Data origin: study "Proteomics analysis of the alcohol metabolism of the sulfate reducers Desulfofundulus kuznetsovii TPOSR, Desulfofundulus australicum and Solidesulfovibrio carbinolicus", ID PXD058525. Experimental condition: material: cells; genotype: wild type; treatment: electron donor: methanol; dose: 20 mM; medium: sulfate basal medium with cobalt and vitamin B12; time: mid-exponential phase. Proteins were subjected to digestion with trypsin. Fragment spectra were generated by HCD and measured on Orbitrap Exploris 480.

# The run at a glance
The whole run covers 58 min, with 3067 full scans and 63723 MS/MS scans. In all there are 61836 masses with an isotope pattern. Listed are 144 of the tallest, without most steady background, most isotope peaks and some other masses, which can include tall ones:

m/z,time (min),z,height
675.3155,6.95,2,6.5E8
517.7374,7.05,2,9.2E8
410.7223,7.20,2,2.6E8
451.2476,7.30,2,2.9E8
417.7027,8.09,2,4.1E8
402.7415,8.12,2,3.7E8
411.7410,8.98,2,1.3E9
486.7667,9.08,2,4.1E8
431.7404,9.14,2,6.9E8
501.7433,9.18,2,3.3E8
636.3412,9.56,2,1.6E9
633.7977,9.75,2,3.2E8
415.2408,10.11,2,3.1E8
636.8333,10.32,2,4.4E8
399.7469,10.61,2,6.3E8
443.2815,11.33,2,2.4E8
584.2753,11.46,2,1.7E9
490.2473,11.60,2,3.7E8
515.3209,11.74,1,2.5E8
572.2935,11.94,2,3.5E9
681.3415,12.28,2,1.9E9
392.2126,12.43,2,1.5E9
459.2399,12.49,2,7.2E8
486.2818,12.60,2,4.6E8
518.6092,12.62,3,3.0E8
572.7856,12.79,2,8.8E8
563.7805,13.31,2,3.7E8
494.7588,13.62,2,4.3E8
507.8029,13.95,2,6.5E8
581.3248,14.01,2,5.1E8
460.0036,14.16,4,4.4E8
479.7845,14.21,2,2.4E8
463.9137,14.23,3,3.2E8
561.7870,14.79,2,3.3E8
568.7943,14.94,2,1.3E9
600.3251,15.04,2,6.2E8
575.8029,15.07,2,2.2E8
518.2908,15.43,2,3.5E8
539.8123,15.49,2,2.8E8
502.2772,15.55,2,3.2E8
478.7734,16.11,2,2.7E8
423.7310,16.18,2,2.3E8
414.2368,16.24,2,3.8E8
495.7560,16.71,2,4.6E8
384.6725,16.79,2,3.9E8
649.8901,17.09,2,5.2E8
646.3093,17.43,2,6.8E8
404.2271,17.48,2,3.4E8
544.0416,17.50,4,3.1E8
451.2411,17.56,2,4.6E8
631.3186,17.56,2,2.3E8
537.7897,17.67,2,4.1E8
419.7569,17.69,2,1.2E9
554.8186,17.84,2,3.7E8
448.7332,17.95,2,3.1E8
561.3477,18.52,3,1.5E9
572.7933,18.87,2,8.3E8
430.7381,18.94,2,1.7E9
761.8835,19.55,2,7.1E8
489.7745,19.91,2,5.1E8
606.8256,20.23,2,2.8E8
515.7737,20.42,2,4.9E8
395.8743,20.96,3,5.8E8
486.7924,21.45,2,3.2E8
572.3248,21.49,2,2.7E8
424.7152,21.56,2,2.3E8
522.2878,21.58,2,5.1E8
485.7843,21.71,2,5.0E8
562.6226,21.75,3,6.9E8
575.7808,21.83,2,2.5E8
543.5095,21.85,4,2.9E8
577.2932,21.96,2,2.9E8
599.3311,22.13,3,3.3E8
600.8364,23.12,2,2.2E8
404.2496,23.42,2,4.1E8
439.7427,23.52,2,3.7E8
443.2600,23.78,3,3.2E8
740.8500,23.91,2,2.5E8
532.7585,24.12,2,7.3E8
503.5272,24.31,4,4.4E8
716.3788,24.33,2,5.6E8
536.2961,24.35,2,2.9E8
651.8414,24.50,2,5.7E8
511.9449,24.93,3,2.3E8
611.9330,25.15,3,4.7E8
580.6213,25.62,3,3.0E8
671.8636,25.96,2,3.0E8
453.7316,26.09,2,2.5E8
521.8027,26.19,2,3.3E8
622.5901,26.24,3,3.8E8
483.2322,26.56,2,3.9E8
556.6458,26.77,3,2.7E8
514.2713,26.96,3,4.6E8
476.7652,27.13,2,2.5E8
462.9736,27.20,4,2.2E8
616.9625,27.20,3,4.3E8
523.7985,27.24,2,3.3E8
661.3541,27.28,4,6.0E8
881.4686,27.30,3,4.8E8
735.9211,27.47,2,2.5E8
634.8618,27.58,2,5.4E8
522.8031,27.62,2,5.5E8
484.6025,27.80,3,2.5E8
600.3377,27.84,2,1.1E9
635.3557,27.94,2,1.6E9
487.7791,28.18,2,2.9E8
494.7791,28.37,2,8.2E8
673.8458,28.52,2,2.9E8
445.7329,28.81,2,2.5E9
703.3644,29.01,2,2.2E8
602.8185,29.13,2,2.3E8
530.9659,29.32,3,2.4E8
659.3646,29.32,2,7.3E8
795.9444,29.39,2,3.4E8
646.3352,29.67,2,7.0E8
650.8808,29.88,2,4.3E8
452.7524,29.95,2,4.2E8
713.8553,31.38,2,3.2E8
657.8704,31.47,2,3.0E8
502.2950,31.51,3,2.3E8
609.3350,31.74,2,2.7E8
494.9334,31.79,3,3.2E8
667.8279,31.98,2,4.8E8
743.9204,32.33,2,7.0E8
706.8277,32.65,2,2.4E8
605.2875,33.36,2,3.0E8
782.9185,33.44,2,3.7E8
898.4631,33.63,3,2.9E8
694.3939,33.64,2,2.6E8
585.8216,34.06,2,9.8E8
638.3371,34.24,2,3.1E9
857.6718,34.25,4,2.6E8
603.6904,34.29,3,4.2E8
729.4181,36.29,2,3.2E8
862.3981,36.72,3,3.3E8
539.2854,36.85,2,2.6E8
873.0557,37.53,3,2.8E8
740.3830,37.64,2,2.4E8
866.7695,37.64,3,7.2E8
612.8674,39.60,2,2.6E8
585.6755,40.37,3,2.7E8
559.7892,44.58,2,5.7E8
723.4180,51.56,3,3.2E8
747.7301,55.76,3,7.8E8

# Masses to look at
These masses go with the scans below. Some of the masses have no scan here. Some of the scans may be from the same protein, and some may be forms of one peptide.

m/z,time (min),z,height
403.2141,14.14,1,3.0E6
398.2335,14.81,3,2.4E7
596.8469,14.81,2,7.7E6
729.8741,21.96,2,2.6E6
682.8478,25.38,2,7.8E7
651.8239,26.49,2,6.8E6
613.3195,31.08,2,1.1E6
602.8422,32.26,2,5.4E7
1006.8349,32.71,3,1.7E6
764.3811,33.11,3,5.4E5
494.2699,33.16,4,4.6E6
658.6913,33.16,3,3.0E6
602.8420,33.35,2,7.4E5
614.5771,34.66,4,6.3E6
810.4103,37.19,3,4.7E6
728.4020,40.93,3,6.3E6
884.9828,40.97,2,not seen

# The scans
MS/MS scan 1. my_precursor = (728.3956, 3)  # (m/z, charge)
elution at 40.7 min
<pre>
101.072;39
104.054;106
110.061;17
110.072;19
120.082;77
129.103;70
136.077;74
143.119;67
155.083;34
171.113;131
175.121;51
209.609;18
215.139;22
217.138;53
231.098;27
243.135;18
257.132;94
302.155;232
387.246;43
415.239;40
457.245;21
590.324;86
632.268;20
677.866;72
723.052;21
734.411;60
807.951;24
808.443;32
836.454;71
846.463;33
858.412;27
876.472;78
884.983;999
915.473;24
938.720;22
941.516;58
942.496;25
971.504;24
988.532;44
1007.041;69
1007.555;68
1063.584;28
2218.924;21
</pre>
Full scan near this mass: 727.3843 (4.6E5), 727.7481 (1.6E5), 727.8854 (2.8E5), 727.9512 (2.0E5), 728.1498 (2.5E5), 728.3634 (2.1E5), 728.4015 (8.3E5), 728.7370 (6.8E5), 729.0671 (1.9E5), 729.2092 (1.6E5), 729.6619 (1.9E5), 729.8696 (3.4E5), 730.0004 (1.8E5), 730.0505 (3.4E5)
Fragment assignments: y(1) (175.121); y(13)(2+) (677.866); y(14)(2+) (734.411); y(15)(2+) (807.951); y(16)(2+) (836.454); y(17)(2+) (884.983); y(18)(2+) (941.516); y(19)(2+) (1007.041); b(2) (171.113); b(3) (302.155); b(4) (415.239); y(17)-NH3(2+) (876.472); a(2) (143.119); a(4) (387.246); internal-PG (155.083); internal-IE-CO (215.139); internal-IE (243.135); imm. M (104.054); imm. F (120.082)
Sequence: AVMIPGFLGSNIEGALNPARR - fairly high

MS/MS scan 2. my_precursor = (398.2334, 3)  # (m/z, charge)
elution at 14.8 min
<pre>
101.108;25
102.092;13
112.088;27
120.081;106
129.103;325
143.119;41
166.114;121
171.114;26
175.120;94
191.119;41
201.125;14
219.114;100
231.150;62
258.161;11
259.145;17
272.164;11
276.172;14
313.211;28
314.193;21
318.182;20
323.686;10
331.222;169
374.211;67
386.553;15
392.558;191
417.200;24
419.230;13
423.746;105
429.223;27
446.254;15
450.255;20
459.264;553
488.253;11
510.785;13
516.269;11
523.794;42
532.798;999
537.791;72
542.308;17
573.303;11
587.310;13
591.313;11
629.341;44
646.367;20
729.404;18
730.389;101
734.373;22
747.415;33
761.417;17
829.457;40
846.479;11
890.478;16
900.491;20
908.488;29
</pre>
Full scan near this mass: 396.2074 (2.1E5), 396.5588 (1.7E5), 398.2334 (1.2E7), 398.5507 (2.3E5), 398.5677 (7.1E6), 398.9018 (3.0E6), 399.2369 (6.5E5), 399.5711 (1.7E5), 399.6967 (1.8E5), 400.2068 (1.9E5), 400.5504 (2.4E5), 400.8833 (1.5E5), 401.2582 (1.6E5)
Fragment assignments: y(1) (175.120); y(2) (331.222); y(2)(2+) (166.114); y(3) (446.254); y(5) (646.367); y(5)(2+) (323.686); y(6) (747.415); y(6)(2+) (374.211); y(7) (846.479); y(7)(2+) (423.746); y(8)(2+) (459.264); y(9)(2+) (532.798); b(2) (276.172); y(2)-H2O (313.211); y(2)-NH3 (314.193); y(3)-NH3 (429.223); y(4)-NH3 (542.308); y(5)-NH3 (629.341); y(6)-H2O (729.404); y(6)-NH3 (730.389); y(7)-NH3 (829.457); y(8)-NH3 (900.491); y(8)-H2O(2+) (450.255); y(9)-H2O(2+) (523.794); b(2)-H2O (258.161); b(2)-NH3 (259.145); a(1) (101.108); precursor-NH3(3+) (392.558); internal-AV-CO (143.119); internal-AV (171.114); internal-FA-CO (191.119); internal-VT (201.125); internal-FA (219.114); internal-AVT (272.164); internal-FAV (318.182); internal-TSID (417.200); internal-FAVT (419.230); imm. R-NH3 (112.088); imm. F (120.081)
Sequence: KFAVTSIDRR - high

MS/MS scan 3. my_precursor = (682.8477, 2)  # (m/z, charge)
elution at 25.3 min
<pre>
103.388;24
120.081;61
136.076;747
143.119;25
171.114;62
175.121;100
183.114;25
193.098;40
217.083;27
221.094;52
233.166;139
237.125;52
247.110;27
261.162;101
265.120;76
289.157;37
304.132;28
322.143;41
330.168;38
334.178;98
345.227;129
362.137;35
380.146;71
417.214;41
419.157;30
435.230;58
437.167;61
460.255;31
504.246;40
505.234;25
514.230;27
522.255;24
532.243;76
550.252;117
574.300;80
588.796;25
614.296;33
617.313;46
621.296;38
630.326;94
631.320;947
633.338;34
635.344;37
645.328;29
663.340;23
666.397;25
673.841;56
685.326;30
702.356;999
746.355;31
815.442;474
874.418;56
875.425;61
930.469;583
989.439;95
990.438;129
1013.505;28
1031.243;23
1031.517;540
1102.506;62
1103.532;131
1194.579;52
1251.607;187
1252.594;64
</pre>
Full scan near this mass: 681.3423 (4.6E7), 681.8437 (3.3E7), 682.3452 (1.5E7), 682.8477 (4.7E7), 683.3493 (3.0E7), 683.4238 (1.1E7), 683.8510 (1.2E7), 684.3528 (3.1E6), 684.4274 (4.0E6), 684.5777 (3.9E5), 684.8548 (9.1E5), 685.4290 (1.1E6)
Fragment assignments: y(1) (175.121); y(3) (345.227); y(4) (460.255); y(5) (574.300); y(6) (631.320); y(7) (702.356); y(8) (815.442); y(9) (930.469); y(10) (1031.517); y(11) (1194.579); y(12) (1251.607); b(2) (171.114); b(3) (334.178); b(4) (435.230); b(5) (550.252); b(6) (663.340); y(6)-NH3 (614.296); y(7)-NH3 (685.326); y(10)-H2O (1013.505); y(11)-H2O(2+) (588.796); b(4)-H2O (417.214); b(5)-H2O (532.243); b(6)-H2O (645.328); a(2) (143.119); a(6) (635.344); precursor-H2O(2+) (673.841); internal-GY-CO (193.098); internal-TD (217.083); internal-GY (221.094); internal-YT-CO (237.125); internal-YT-H2O (247.110); internal-YT (265.120); internal-GYT-H2O (304.132); internal-GYT (322.143); internal-TDL (330.168); internal-YTD-H2O (362.137); internal-YTD (380.146); internal-GYTD (437.167); imm. Y (136.076)
Sequence: LGYTDLAGNDAVR - high

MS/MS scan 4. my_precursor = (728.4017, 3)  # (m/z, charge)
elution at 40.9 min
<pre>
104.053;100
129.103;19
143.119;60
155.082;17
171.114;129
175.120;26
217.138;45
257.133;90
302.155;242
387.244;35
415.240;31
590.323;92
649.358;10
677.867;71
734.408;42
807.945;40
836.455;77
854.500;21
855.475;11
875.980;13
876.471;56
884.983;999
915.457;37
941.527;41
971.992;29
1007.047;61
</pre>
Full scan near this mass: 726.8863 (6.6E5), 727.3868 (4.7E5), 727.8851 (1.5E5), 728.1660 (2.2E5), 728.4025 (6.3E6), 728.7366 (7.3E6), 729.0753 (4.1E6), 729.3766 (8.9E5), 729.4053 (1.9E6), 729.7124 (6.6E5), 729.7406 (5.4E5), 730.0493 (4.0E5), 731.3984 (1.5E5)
Same precursor as scan 1 and at about the same time. Recurring here: that scan's y(1), y(13)(2+), y(14)(2+), y(15)(2+), y(16)(2+), y(17)(2+), y(18)(2+) and y(19)(2+).
Fragment assignments: y(1) (175.120); y(8) (854.500); y(12)(2+) (649.358); y(13)(2+) (677.867); y(14)(2+) (734.408); y(15)(2+) (807.945); y(16)(2+) (836.455); y(17)(2+) (884.983); y(18)(2+) (941.527); y(19)(2+) (1007.047); b(2) (171.114); b(3) (302.155); b(4) (415.240); y(17)-H2O(2+) (875.980); y(17)-NH3(2+) (876.471); a(2) (143.119); a(4) (387.244); internal-PG (155.082); imm. M (104.053)
Sequence: AVMIPGFLGSNIEGALNPARR - high

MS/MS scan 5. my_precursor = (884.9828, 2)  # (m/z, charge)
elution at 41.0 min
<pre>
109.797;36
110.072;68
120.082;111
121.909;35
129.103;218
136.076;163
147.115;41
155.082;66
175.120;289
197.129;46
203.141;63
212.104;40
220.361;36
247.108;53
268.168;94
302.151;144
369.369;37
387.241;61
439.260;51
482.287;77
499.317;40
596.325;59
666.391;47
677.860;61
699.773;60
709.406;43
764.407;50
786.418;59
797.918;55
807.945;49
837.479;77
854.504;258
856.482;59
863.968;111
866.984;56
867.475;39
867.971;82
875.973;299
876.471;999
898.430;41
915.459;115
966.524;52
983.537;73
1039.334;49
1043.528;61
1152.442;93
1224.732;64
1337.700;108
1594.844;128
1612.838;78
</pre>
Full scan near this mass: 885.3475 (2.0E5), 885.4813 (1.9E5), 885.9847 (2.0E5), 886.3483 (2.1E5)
Compared with scan 1, the neutral mass is about 414.21 Da lighter. Recurring here: that scan's y(1), y(13)(2+) and y(15)(2+).
Fragment assignments: y(1) (175.120); y(4) (499.317); y(8) (854.504); y(9) (983.537); y(13)(2+) (677.860); y(15)(2+) (807.945); b(2) (155.082); b(3) (302.151); b(8) (786.418); b(9) (915.459); b(11) (1043.528); b(16) (1594.844); b(16)(2+) (797.918); y(4)-NH3 (482.287); y(5)-NH3 (596.325); y(6)-NH3 (709.406); y(8)-NH3 (837.479); y(9)-NH3 (966.524); y(13)-NH3 (1337.700); b(9)-NH3 (898.430); precursor-H2O(2+) (875.973); precursor-NH3(2+) (876.471); internal-NP (212.104); imm. F (120.082)
Sequence: PGFLGSNIEGALNPARR - high

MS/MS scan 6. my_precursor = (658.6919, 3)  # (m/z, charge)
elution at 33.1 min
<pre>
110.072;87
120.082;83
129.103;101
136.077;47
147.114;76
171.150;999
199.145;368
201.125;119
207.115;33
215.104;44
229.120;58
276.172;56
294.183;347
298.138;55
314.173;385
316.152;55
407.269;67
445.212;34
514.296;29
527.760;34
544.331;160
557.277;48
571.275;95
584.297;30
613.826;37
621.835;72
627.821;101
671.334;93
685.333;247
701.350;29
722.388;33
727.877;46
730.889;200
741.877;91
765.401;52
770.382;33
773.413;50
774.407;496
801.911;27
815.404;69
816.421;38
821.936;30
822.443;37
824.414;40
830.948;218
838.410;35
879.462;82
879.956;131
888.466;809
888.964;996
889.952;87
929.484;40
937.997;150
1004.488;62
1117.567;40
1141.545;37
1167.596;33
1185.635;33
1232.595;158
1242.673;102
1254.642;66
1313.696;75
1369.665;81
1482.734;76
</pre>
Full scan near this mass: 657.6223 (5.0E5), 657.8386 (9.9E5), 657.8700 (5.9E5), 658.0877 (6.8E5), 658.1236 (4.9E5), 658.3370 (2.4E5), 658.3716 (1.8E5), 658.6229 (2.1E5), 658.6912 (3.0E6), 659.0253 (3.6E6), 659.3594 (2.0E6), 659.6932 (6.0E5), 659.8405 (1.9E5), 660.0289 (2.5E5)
Fragment assignments: y(1) (147.114); y(2) (294.183); y(3) (407.269); y(4) (544.331); y(10) (1185.635); y(11) (1242.673); y(11)(2+) (621.835); y(12) (1313.696); y(13)(2+) (730.889); y(14)(2+) (774.407); y(15)(2+) (830.948); y(16)(2+) (888.466); y(17)(2+) (937.997); b(2) (199.145); b(3) (314.173); b(5) (514.296); y(1)-H2O (129.103); y(2)-H2O (276.172); y(6)-H2O (770.382); y(13)-NH3(2+) (722.388); y(14)-H2O(2+) (765.401); y(15)-H2O(2+) (821.936); y(15)-NH3(2+) (822.443); y(16)-H2O(2+) (879.462); y(16)-NH3(2+) (879.956); y(17)-NH3(2+) (929.484); a(2) (171.150); internal-LS (201.125); internal-VD (215.104); internal-DL (229.120); internal-DLS (316.152); imm. H (110.072); imm. F (120.082); y(16)(2+) M+1 (888.964)
Sequence: VVDLSFAGGLAREDHIFK - high

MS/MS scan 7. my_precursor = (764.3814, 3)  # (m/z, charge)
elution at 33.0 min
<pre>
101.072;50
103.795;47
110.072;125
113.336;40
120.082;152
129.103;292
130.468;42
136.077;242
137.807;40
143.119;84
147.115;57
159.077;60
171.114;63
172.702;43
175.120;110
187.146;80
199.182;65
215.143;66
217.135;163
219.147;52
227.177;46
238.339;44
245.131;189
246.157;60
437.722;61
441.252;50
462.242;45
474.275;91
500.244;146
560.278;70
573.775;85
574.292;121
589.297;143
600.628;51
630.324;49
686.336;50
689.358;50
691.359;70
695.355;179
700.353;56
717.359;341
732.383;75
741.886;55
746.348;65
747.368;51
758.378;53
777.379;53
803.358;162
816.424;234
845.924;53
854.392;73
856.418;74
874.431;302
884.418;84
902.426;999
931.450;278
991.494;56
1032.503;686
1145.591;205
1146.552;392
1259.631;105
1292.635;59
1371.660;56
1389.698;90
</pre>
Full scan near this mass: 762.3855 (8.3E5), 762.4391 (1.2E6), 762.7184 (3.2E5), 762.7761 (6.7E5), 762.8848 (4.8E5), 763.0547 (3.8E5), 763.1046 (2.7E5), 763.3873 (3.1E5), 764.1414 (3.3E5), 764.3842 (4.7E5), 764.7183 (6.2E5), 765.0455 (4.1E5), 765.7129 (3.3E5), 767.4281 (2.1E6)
Fragment assignments: y(1) (175.120); y(2) (246.157); y(4) (474.275); y(5) (589.297); y(6) (717.359); y(7) (816.424); y(8) (931.450); y(9) (1032.503); y(10) (1145.591); y(11) (1292.635); y(12) (1389.698); y(12)(2+) (695.355); b(6) (746.348); b(7) (803.358); b(8) (902.426); b(9)(2+) (500.244); b(10) (1146.552); b(10)(2+) (573.775); b(11) (1259.631); b(11)(2+) (630.324); b(8)-H2O (884.418); a(8) (874.431); precursor-H2O(3+) (758.378); internal-VA-CO (143.119); internal-TG (159.077); internal-VA (171.114); internal-PF-CO (217.135); internal-PF (245.131); internal-PFITD (574.292); imm. Q (101.072); imm. F (120.082)
Sequence: ETERETGVPFITDVQDEVAR - high

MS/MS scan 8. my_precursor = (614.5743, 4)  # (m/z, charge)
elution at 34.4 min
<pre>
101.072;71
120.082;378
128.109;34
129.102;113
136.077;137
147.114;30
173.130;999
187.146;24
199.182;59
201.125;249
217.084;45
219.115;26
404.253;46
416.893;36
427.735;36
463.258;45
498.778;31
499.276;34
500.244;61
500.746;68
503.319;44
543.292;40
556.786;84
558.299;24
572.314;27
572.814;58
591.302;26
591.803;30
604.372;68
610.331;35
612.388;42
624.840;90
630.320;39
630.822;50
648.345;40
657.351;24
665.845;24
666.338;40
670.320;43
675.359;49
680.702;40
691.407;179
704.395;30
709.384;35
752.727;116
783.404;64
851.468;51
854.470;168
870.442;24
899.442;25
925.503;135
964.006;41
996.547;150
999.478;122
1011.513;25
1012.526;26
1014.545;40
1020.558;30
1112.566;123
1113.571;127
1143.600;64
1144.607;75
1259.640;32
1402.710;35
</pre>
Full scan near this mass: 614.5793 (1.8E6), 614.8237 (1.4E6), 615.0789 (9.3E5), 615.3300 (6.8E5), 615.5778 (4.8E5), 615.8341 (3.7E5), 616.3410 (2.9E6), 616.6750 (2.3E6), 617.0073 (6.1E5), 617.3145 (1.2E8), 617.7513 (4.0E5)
Fragment assignments: y(1) (147.114); y(3) (404.253); y(4) (503.319); y(5) (604.372); y(6) (691.407); y(7) (854.470); y(7)(2+) (427.735); y(8) (925.503); y(8)(2+) (463.258); y(9) (996.547); y(9)(2+) (498.778); y(10) (1143.600); y(10)(2+) (572.314); b(2) (201.125); y(1)-H2O (129.102); b(11)-H2O(2+) (591.302); b(12)-NH3(2+) (648.345); a(2) (173.130); precursor-NH3(4+) (610.331); internal-TD (217.084); internal-FA (219.115); imm. F (120.082); imm. Y (136.077); y(9)(2+) M+1 (499.276); b(11)-H2O(2+) M+1 (591.803); y(10) M+1 (1144.607)
Sequence: TVTDIGRTPEELFAAYSTVKEK - fairly high

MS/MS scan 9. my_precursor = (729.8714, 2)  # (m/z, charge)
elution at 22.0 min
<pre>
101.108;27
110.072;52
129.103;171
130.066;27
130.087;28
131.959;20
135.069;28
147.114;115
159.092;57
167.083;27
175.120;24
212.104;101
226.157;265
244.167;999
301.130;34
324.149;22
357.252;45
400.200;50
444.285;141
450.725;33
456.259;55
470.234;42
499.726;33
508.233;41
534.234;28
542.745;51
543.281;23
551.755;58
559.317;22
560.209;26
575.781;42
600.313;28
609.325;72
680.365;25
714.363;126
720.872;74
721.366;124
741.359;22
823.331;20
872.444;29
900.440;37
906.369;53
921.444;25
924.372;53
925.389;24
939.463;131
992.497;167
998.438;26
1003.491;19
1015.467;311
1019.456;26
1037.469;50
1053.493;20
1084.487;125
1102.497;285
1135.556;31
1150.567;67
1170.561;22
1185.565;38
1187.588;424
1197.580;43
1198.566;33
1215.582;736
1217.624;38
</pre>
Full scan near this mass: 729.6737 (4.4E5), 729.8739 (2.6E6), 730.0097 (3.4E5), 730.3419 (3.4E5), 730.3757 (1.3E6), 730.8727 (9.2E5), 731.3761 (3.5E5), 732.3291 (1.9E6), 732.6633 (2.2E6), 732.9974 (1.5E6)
Fragment assignments: y(1) (147.114); y(2) (244.167); y(3) (357.252); y(4) (444.285); y(5) (559.317); y(9) (1003.491); b(4) (456.259); b(6) (600.313); b(7) (714.363); b(8) (900.440); b(8)(2+) (450.725); b(9) (1015.467); b(9)(2+) (508.233); b(10) (1102.497); b(10)(2+) (551.755); b(11) (1215.582); y(1)-H2O (129.103); y(1)-NH3 (130.087); y(2)-H2O (226.157); b(9)-NH3 (998.438); b(9)-NH3(2+) (499.726); b(10)-H2O (1084.487); b(10)-H2O(2+) (542.745); b(11)-H2O (1197.580); b(11)-NH3 (1198.566); a(8) (872.444); a(11) (1187.588); precursor-H2O(2+) (720.872); precursor-NH3(2+) (721.366); internal-NW (301.130); imm. K (101.108); imm. W (159.092)
Sequence: REAVSGNWDSLPK - high

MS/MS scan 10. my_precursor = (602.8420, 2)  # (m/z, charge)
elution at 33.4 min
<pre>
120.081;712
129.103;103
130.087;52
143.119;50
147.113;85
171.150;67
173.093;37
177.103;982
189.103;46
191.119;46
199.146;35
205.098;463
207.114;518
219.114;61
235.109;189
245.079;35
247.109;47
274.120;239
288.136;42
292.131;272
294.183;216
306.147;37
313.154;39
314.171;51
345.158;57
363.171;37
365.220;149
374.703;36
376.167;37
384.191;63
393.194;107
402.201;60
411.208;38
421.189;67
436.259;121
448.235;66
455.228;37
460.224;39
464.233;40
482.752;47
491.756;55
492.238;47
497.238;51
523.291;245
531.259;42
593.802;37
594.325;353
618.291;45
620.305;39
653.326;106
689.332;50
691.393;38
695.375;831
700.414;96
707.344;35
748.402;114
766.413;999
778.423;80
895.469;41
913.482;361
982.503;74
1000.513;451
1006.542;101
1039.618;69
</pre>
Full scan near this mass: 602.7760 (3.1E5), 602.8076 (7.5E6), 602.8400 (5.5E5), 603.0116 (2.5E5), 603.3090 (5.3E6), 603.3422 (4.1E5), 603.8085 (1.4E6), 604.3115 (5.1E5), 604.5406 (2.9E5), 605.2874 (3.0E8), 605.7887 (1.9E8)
Fragment assignments: y(7) (691.393); y(8) (778.423); y(10) (1006.542); b(2) (199.146); b(3) (314.171); a(2) (171.150); precursor-NH3(2+) (594.325); imm. F (120.081)
Sequence: VVDLSFAGGLAR - fairly high
Probable co-eluting peptide: GFSFATASAAFK/2 at m/z 602.81, with y(1) (147.113); b(2) (205.098); b(3) (292.131); y(2) (294.183); y(3) (365.220); y(4) (436.259); y(5) (523.291); y(7) (695.375); y(8) (766.413); y(9) (913.482); y(10) (1000.513)

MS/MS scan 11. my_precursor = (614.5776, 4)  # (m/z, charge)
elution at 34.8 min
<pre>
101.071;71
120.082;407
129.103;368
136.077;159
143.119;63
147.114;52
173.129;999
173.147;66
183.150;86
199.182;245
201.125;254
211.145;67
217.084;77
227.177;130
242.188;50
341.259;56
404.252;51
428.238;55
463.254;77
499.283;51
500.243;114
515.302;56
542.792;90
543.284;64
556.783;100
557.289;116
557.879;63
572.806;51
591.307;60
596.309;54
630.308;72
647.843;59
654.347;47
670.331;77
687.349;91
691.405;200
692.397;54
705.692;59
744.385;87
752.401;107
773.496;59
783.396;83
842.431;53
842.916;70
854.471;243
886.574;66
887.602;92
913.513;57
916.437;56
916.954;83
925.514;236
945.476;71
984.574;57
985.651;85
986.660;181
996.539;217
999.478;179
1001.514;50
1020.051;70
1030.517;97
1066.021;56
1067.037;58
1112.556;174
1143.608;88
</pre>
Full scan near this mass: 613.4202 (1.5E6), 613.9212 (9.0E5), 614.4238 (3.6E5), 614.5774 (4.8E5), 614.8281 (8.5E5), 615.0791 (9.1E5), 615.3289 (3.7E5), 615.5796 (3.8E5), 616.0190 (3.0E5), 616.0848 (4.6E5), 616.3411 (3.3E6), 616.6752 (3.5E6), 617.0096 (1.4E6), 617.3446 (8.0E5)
The same precursor as scan 8 and at about the same time. The peaks in common include scan 8's y(1), y(3), y(6), y(7), y(8), y(8)(2+), y(9) and y(10).
Fragment assignments: y(1) (147.114); y(3) (404.252); y(6) (691.405); y(7) (854.471); y(8) (925.514); y(8)(2+) (463.254); y(9) (996.539); y(10) (1143.608); y(18)(2+) (1020.051); y(20)(3+) (752.401); b(2) (201.125); y(1)-H2O (129.103); b(11)-H2O(2+) (591.307); b(12)-H2O(2+) (647.843); a(2) (173.129); internal-TD (217.084); imm. F (120.082); imm. Y (136.077)
Sequence: TVTDIGRTPEELFAAYSTVKEK - fairly high

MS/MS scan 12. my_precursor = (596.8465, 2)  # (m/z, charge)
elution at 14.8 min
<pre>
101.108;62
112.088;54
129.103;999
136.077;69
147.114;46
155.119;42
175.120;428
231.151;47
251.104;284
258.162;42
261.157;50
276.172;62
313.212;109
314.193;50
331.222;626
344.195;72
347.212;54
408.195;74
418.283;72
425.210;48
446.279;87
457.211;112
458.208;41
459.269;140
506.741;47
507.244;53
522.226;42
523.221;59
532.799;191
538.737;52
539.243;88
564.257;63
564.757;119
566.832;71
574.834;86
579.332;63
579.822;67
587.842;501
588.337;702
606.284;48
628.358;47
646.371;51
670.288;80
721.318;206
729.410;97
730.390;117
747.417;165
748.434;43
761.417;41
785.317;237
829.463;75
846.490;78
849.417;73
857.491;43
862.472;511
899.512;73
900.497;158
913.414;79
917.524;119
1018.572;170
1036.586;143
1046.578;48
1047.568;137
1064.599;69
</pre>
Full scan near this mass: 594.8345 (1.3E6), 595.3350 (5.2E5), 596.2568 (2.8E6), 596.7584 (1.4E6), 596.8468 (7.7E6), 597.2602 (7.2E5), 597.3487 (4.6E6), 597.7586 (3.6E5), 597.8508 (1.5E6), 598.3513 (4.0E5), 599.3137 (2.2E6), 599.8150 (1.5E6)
Same neutral mass as scan 2, in a different charge state and at about the same time. Recurring here: scan 2's b(2), y(1), y(2), y(5), y(6), y(7), y(8)(2+) and y(9)(2+).
Fragment assignments: y(1) (175.120); y(2) (331.222); y(5) (646.371); y(6) (747.417); y(7) (846.490); y(8) (917.524); y(8)(2+) (459.269); y(9) (1064.599); y(9)(2+) (532.799); b(2) (276.172); b(3) (347.212); b(4) (446.279); b(8) (862.472); b(9) (1018.572); y(2)-H2O (313.212); y(2)-NH3 (314.193); y(5)-H2O (628.358); y(6)-H2O (729.410); y(6)-NH3 (730.390); y(7)-NH3 (829.463); y(8)-H2O (899.512); y(8)-NH3 (900.497); y(9)-H2O (1046.578); y(9)-NH3 (1047.568); b(2)-H2O (258.162); a(1) (101.108); a(4) (418.283); precursor-H2O(2+) (587.842); precursor-NH3(2+) (588.337); imm. R-NH3 (112.088)
Sequence: KFAVTSIDRR - high
Probable co-eluting peptide: DYKDFDM(+15.99)GGK/2 at m/z 596.26, with y(1) (147.114); y(3) (261.157); y(4) (408.195); b(4) (522.226); y(5) (523.221); y(6) (670.288); y(7) (785.317); y(8) (913.414)

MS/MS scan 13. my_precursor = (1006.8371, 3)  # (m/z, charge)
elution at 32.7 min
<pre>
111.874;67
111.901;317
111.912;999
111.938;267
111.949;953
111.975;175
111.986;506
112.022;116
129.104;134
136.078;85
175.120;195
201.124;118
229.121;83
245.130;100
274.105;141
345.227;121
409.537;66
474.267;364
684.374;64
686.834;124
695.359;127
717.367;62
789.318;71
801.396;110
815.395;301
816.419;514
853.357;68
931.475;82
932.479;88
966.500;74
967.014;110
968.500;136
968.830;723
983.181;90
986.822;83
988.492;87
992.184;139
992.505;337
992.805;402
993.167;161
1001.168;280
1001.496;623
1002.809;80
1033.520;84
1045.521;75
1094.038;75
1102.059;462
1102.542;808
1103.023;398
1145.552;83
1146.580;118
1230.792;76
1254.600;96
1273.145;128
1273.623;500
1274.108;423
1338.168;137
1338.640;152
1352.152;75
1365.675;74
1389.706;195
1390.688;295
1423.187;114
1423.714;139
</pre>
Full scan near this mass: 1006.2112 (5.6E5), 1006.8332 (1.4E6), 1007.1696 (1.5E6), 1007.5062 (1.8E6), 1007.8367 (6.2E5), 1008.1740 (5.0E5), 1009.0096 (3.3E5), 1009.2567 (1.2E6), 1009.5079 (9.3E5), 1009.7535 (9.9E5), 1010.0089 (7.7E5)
Against scan 7, this peptide measures about 727.37 Da heavier. Recurring here: that scan's y(1), y(4), y(6), y(7), y(12) and y(12)(2+).
Fragment assignments: y(1) (175.120); y(3) (345.227); y(4) (474.267); y(6) (717.367); y(7) (816.419); y(12) (1389.706); y(12)(2+) (695.359); y(17)(2+) (966.500); y(26)(3+) (968.500); b(2) (229.121); b(12)(2+) (686.834); b(15)(2+) (815.395); b(20)(2+) (1102.059); b(23)(2+) (1273.145); a(2) (201.124); precursor-NH3(3+) (1001.168); precursor-NH3(3+) M+1 (1001.496)
Sequence: DIASANRETERETGVPFITDVQDEVAR - fairly high

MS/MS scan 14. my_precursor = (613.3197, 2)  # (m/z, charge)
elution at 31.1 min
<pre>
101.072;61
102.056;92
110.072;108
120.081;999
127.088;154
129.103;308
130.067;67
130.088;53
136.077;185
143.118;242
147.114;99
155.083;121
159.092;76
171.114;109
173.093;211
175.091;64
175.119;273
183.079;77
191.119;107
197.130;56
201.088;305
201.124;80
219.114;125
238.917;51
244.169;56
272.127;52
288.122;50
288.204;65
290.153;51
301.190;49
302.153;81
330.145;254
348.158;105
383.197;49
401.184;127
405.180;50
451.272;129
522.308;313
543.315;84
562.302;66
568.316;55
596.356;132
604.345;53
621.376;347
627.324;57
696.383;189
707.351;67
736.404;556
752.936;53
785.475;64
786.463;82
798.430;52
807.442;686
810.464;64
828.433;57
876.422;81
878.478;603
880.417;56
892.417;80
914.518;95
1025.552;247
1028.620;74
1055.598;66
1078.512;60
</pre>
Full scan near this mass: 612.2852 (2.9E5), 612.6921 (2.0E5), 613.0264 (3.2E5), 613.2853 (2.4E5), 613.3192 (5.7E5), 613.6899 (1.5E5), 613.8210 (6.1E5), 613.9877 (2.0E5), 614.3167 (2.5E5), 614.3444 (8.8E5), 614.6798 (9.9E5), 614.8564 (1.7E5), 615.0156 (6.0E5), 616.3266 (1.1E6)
Fragment assignments: y(1) (175.119); y(2) (288.204); y(3) (451.272); y(4) (522.308); y(5) (621.376); y(6) (736.404); y(7) (807.442); y(8) (878.478); y(9) (1025.552); b(2) (201.088); b(3) (348.158); y(5)-NH3 (604.345); b(2)-H2O (183.079); b(3)-H2O (330.145); b(4)-H2O (401.184); a(1) (102.056); a(2) (173.093); internal-VA-CO (143.118); internal-VA (171.114); internal-AF-CO (191.119); internal-AF (219.114); internal-AFA (290.153); internal-FAAN(+0.98) (405.180); imm. F (120.081); imm. Y (136.077)
Sequence: EAFAAN(+0.98)VAYLR - high

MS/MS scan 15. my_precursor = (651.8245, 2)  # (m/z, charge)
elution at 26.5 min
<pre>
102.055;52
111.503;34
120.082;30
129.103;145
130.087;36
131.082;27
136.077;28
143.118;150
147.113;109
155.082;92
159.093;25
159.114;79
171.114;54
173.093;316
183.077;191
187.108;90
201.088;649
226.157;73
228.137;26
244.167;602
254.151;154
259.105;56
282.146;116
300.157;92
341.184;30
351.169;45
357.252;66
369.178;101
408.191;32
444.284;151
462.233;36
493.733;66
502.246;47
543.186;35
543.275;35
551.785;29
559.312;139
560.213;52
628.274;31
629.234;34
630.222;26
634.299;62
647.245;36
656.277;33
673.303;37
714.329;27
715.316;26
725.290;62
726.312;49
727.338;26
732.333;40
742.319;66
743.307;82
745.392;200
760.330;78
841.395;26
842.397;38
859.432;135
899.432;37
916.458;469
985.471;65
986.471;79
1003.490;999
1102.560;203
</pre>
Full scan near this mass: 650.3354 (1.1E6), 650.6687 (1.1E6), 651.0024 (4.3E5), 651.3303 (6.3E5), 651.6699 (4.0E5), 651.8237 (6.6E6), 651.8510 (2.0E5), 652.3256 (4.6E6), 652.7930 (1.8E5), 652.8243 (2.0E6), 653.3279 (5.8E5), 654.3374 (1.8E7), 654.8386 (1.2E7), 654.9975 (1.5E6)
Compared with scan 9, this peptide measures about 156.09 Da lighter. Shared peaks include scan 9's y(1), y(2), y(3), y(4), y(5) and y(9). Shifted by that mass: scan 9's b(4) to 300.157 (b(3) here).
Fragment assignments: y(1) (147.113); y(2) (244.167); y(3) (357.252); y(4) (444.284); y(5) (559.312); y(6) (745.392); y(7) (859.432); y(8) (916.458); y(9) (1003.490); y(9)(2+) (502.246); y(10) (1102.560); y(10)(2+) (551.785); b(2) (201.088); b(3) (300.157); y(1)-H2O (129.103); y(1)-NH3 (130.087); y(2)-H2O (226.157); y(8)-NH3 (899.432); y(9)-H2O (985.471); y(9)-NH3 (986.471); y(9)-NH3(2+) (493.733); y(10)-NH3(2+) (543.275); b(2)-H2O (183.077); b(3)-H2O (282.146); b(4)-H2O (369.178); a(1) (102.055); a(2) (173.093); internal-AV-CO (143.118); internal-VS-CO (159.114); internal-AV (171.114); internal-VS (187.108); internal-SGN (259.105); imm. W (159.093)
Sequence: EAVSGNWDSLPK - high

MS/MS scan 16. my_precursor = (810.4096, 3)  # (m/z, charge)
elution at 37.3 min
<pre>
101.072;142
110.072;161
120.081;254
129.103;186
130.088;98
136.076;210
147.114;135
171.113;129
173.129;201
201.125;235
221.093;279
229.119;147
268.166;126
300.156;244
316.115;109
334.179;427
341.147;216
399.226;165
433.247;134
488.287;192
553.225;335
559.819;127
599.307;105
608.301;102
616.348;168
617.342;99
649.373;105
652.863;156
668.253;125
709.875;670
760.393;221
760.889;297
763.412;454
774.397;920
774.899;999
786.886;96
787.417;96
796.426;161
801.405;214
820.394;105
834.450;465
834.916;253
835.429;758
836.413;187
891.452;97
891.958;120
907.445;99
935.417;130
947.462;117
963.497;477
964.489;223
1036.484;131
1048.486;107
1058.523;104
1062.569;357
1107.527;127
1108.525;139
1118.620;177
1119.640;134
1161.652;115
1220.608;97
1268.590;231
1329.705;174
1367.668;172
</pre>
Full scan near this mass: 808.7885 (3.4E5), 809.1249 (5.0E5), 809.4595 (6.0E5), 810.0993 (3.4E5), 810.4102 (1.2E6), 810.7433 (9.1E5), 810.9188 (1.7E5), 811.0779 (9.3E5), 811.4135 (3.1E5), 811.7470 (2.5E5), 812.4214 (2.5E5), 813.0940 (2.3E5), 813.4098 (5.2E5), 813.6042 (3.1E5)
Fragment assignments: y(1) (147.114); y(5) (488.287); y(6) (616.348); y(7) (763.412); y(8) (834.450); y(9) (963.497); y(10) (1062.569); y(11) (1161.652); y(13) (1329.705); y(16)(2+) (835.429); b(2) (221.093); b(3) (334.179); b(4) (433.247); b(12) (1268.590); b(13) (1367.668); y(1)-H2O (129.103); y(1)-NH3 (130.088); internal-PAV (268.166); internal-VEA (300.156); internal-DPQ (341.147); internal-AVVE (399.226); internal-PDPQD (553.225); imm. Q (101.072); imm. F (120.081); imm. Y (136.076)
Sequence: GYLVDPDPQDPAVVEAFQNGAVK - high

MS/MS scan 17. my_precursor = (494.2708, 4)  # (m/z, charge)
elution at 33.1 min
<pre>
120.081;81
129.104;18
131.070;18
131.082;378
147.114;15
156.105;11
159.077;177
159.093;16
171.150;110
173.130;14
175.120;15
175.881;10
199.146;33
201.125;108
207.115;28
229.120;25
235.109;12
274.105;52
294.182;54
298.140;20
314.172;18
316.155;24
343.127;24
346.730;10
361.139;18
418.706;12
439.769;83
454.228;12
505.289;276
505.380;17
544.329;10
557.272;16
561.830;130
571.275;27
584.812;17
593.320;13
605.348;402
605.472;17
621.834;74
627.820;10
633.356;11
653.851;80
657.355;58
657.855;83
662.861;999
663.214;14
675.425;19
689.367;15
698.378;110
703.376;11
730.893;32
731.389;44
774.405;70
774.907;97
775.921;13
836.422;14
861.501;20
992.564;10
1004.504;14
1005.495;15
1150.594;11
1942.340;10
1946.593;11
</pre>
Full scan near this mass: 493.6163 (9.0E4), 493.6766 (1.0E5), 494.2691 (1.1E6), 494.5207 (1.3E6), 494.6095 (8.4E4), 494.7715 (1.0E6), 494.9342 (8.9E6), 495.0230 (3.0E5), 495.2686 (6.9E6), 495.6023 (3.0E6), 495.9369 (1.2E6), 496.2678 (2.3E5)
The same neutral mass as scan 6, in a different charge state and at about the same time. Shared peaks include scan 6's b(2), b(3), y(1), y(2), y(4), y(11)(2+), y(13)(2+) and y(14)(2+).
Fragment assignments: y(1) (147.114); y(2) (294.182); y(4) (544.329); y(10)(2+) (593.320); y(11)(2+) (621.834); y(12)(2+) (657.355); y(13)(2+) (730.893); y(14)(2+) (774.405); b(2) (199.146); b(3) (314.172); y(1)-H2O (129.104); y(10)-NH3(2+) (584.812); a(2) (171.150); imm. F (120.081); y(12)(2+) M+1 (657.855); y(13)(2+) M+1 (731.389); y(14)(2+) M+1 (774.907)
Sequence: VVDLSFAGGLAREDHIFK - fairly high

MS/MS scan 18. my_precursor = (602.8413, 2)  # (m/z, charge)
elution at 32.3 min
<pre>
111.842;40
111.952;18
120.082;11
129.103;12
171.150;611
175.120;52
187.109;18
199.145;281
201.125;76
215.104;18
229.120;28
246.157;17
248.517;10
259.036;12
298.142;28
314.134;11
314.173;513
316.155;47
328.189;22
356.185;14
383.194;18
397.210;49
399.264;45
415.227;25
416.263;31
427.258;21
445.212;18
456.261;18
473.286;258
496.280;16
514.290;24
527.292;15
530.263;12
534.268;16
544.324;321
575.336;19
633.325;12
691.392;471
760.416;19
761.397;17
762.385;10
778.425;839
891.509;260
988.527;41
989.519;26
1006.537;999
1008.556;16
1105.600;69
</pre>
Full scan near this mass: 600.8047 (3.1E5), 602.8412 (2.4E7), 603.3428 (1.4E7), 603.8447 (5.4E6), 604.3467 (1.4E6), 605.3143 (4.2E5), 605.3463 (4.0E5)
The same precursor as scan 10. Recurring here: scan 10's b(2), b(3), y(7), y(8) and y(10).
Fragment assignments: y(1) (175.120); y(2) (246.157); y(4) (416.263); y(5) (473.286); y(6) (544.324); y(7) (691.392); y(8) (778.425); y(9) (891.509); y(10) (1006.537); y(11) (1105.600); b(2) (199.145); b(3) (314.173); b(4) (427.258); b(5) (514.290); y(5)-NH3 (456.261); y(6)-NH3 (527.292); y(8)-H2O (760.416); y(8)-NH3 (761.397); y(10)-H2O (988.527); y(10)-NH3 (989.519); b(5)-H2O (496.280); a(2) (171.150); a(4) (399.264); internal-VD-CO (187.109); internal-LS (201.125); internal-VD (215.104); internal-DL (229.120); internal-VDL (328.189); imm. F (120.082)
Sequence: VVDLSFAGGLAR - high

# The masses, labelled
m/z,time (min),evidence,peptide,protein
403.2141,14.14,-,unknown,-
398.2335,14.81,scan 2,KFAVTSIDRR,FMN-binding glutamate synthase family protein (A0A4P6HPT4)
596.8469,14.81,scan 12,KFAVTSIDRR,FMN-binding glutamate synthase family protein (A0A4P6HPT4)
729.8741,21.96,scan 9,REAVSGNWDSLPK,FMN-binding glutamate synthase family protein (A0A4P6HPT4)
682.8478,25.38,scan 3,LGYTDLAGNDAVR,FMN-binding glutamate synthase family protein (A0A4P6HPT4)
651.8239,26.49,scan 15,EAVSGNWDSLPK,FMN-binding glutamate synthase family protein (A0A4P6HPT4)
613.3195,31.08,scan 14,EAFAAN(+0.98)VAYLR,FMN-binding glutamate synthase family protein (A0A4P6HPT4)
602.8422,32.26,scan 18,VVDLSFAGGLAR,FMN-binding glutamate synthase family protein (A0A4P6HPT4)
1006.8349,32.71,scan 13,DIASANRETERETGVPFITDVQDEVAR,FMN-binding glutamate synthase family protein (A0A4P6HPT4)
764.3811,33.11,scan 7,ETERETGVPFITDVQDEVAR,FMN-binding glutamate synthase family protein (A0A4P6HPT4)
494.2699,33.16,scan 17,VVDLSFAGGLAREDHIFK,FMN-binding glutamate synthase family protein (A0A4P6HPT4)
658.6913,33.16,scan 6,VVDLSFAGGLAREDHIFK,FMN-binding glutamate synthase family protein (A0A4P6HPT4)
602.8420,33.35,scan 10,VVDLSFAGGLAR,FMN-binding glutamate synthase family protein (A0A4P6HPT4)
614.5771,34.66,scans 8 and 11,TVTDIGRTPEELFAAYSTVKEK,FMN-binding glutamate synthase family protein (A0A4P6HPT4)
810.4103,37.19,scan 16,GYLVDPDPQDPAVVEAFQNGAVK,FMN-binding glutamate synthase family protein (A0A4P6HPT4)
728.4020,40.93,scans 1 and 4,AVMIPGFLGSNIEGALNPARR,FMN-binding glutamate synthase family protein (A0A4P6HPT4)
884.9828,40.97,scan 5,PGFLGSNIEGALNPARR,FMN-binding glutamate synthase family protein (A0A4P6HPT4)

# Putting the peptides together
- Scans 1, 2, 3, 4, 5, 6, 7, 8, 9, 10, 11, 12, 13, 14, 15, 16, 17 and 18: 13 peptides of FMN-binding glutamate synthase family protein (C3Y92_08075, A0A4P6HPT4, Solidesulfovibrio carbinolicus). These scans cover residues 247-269, 277-300, 379-396, 413-467 and 503-539 of its 544 residues.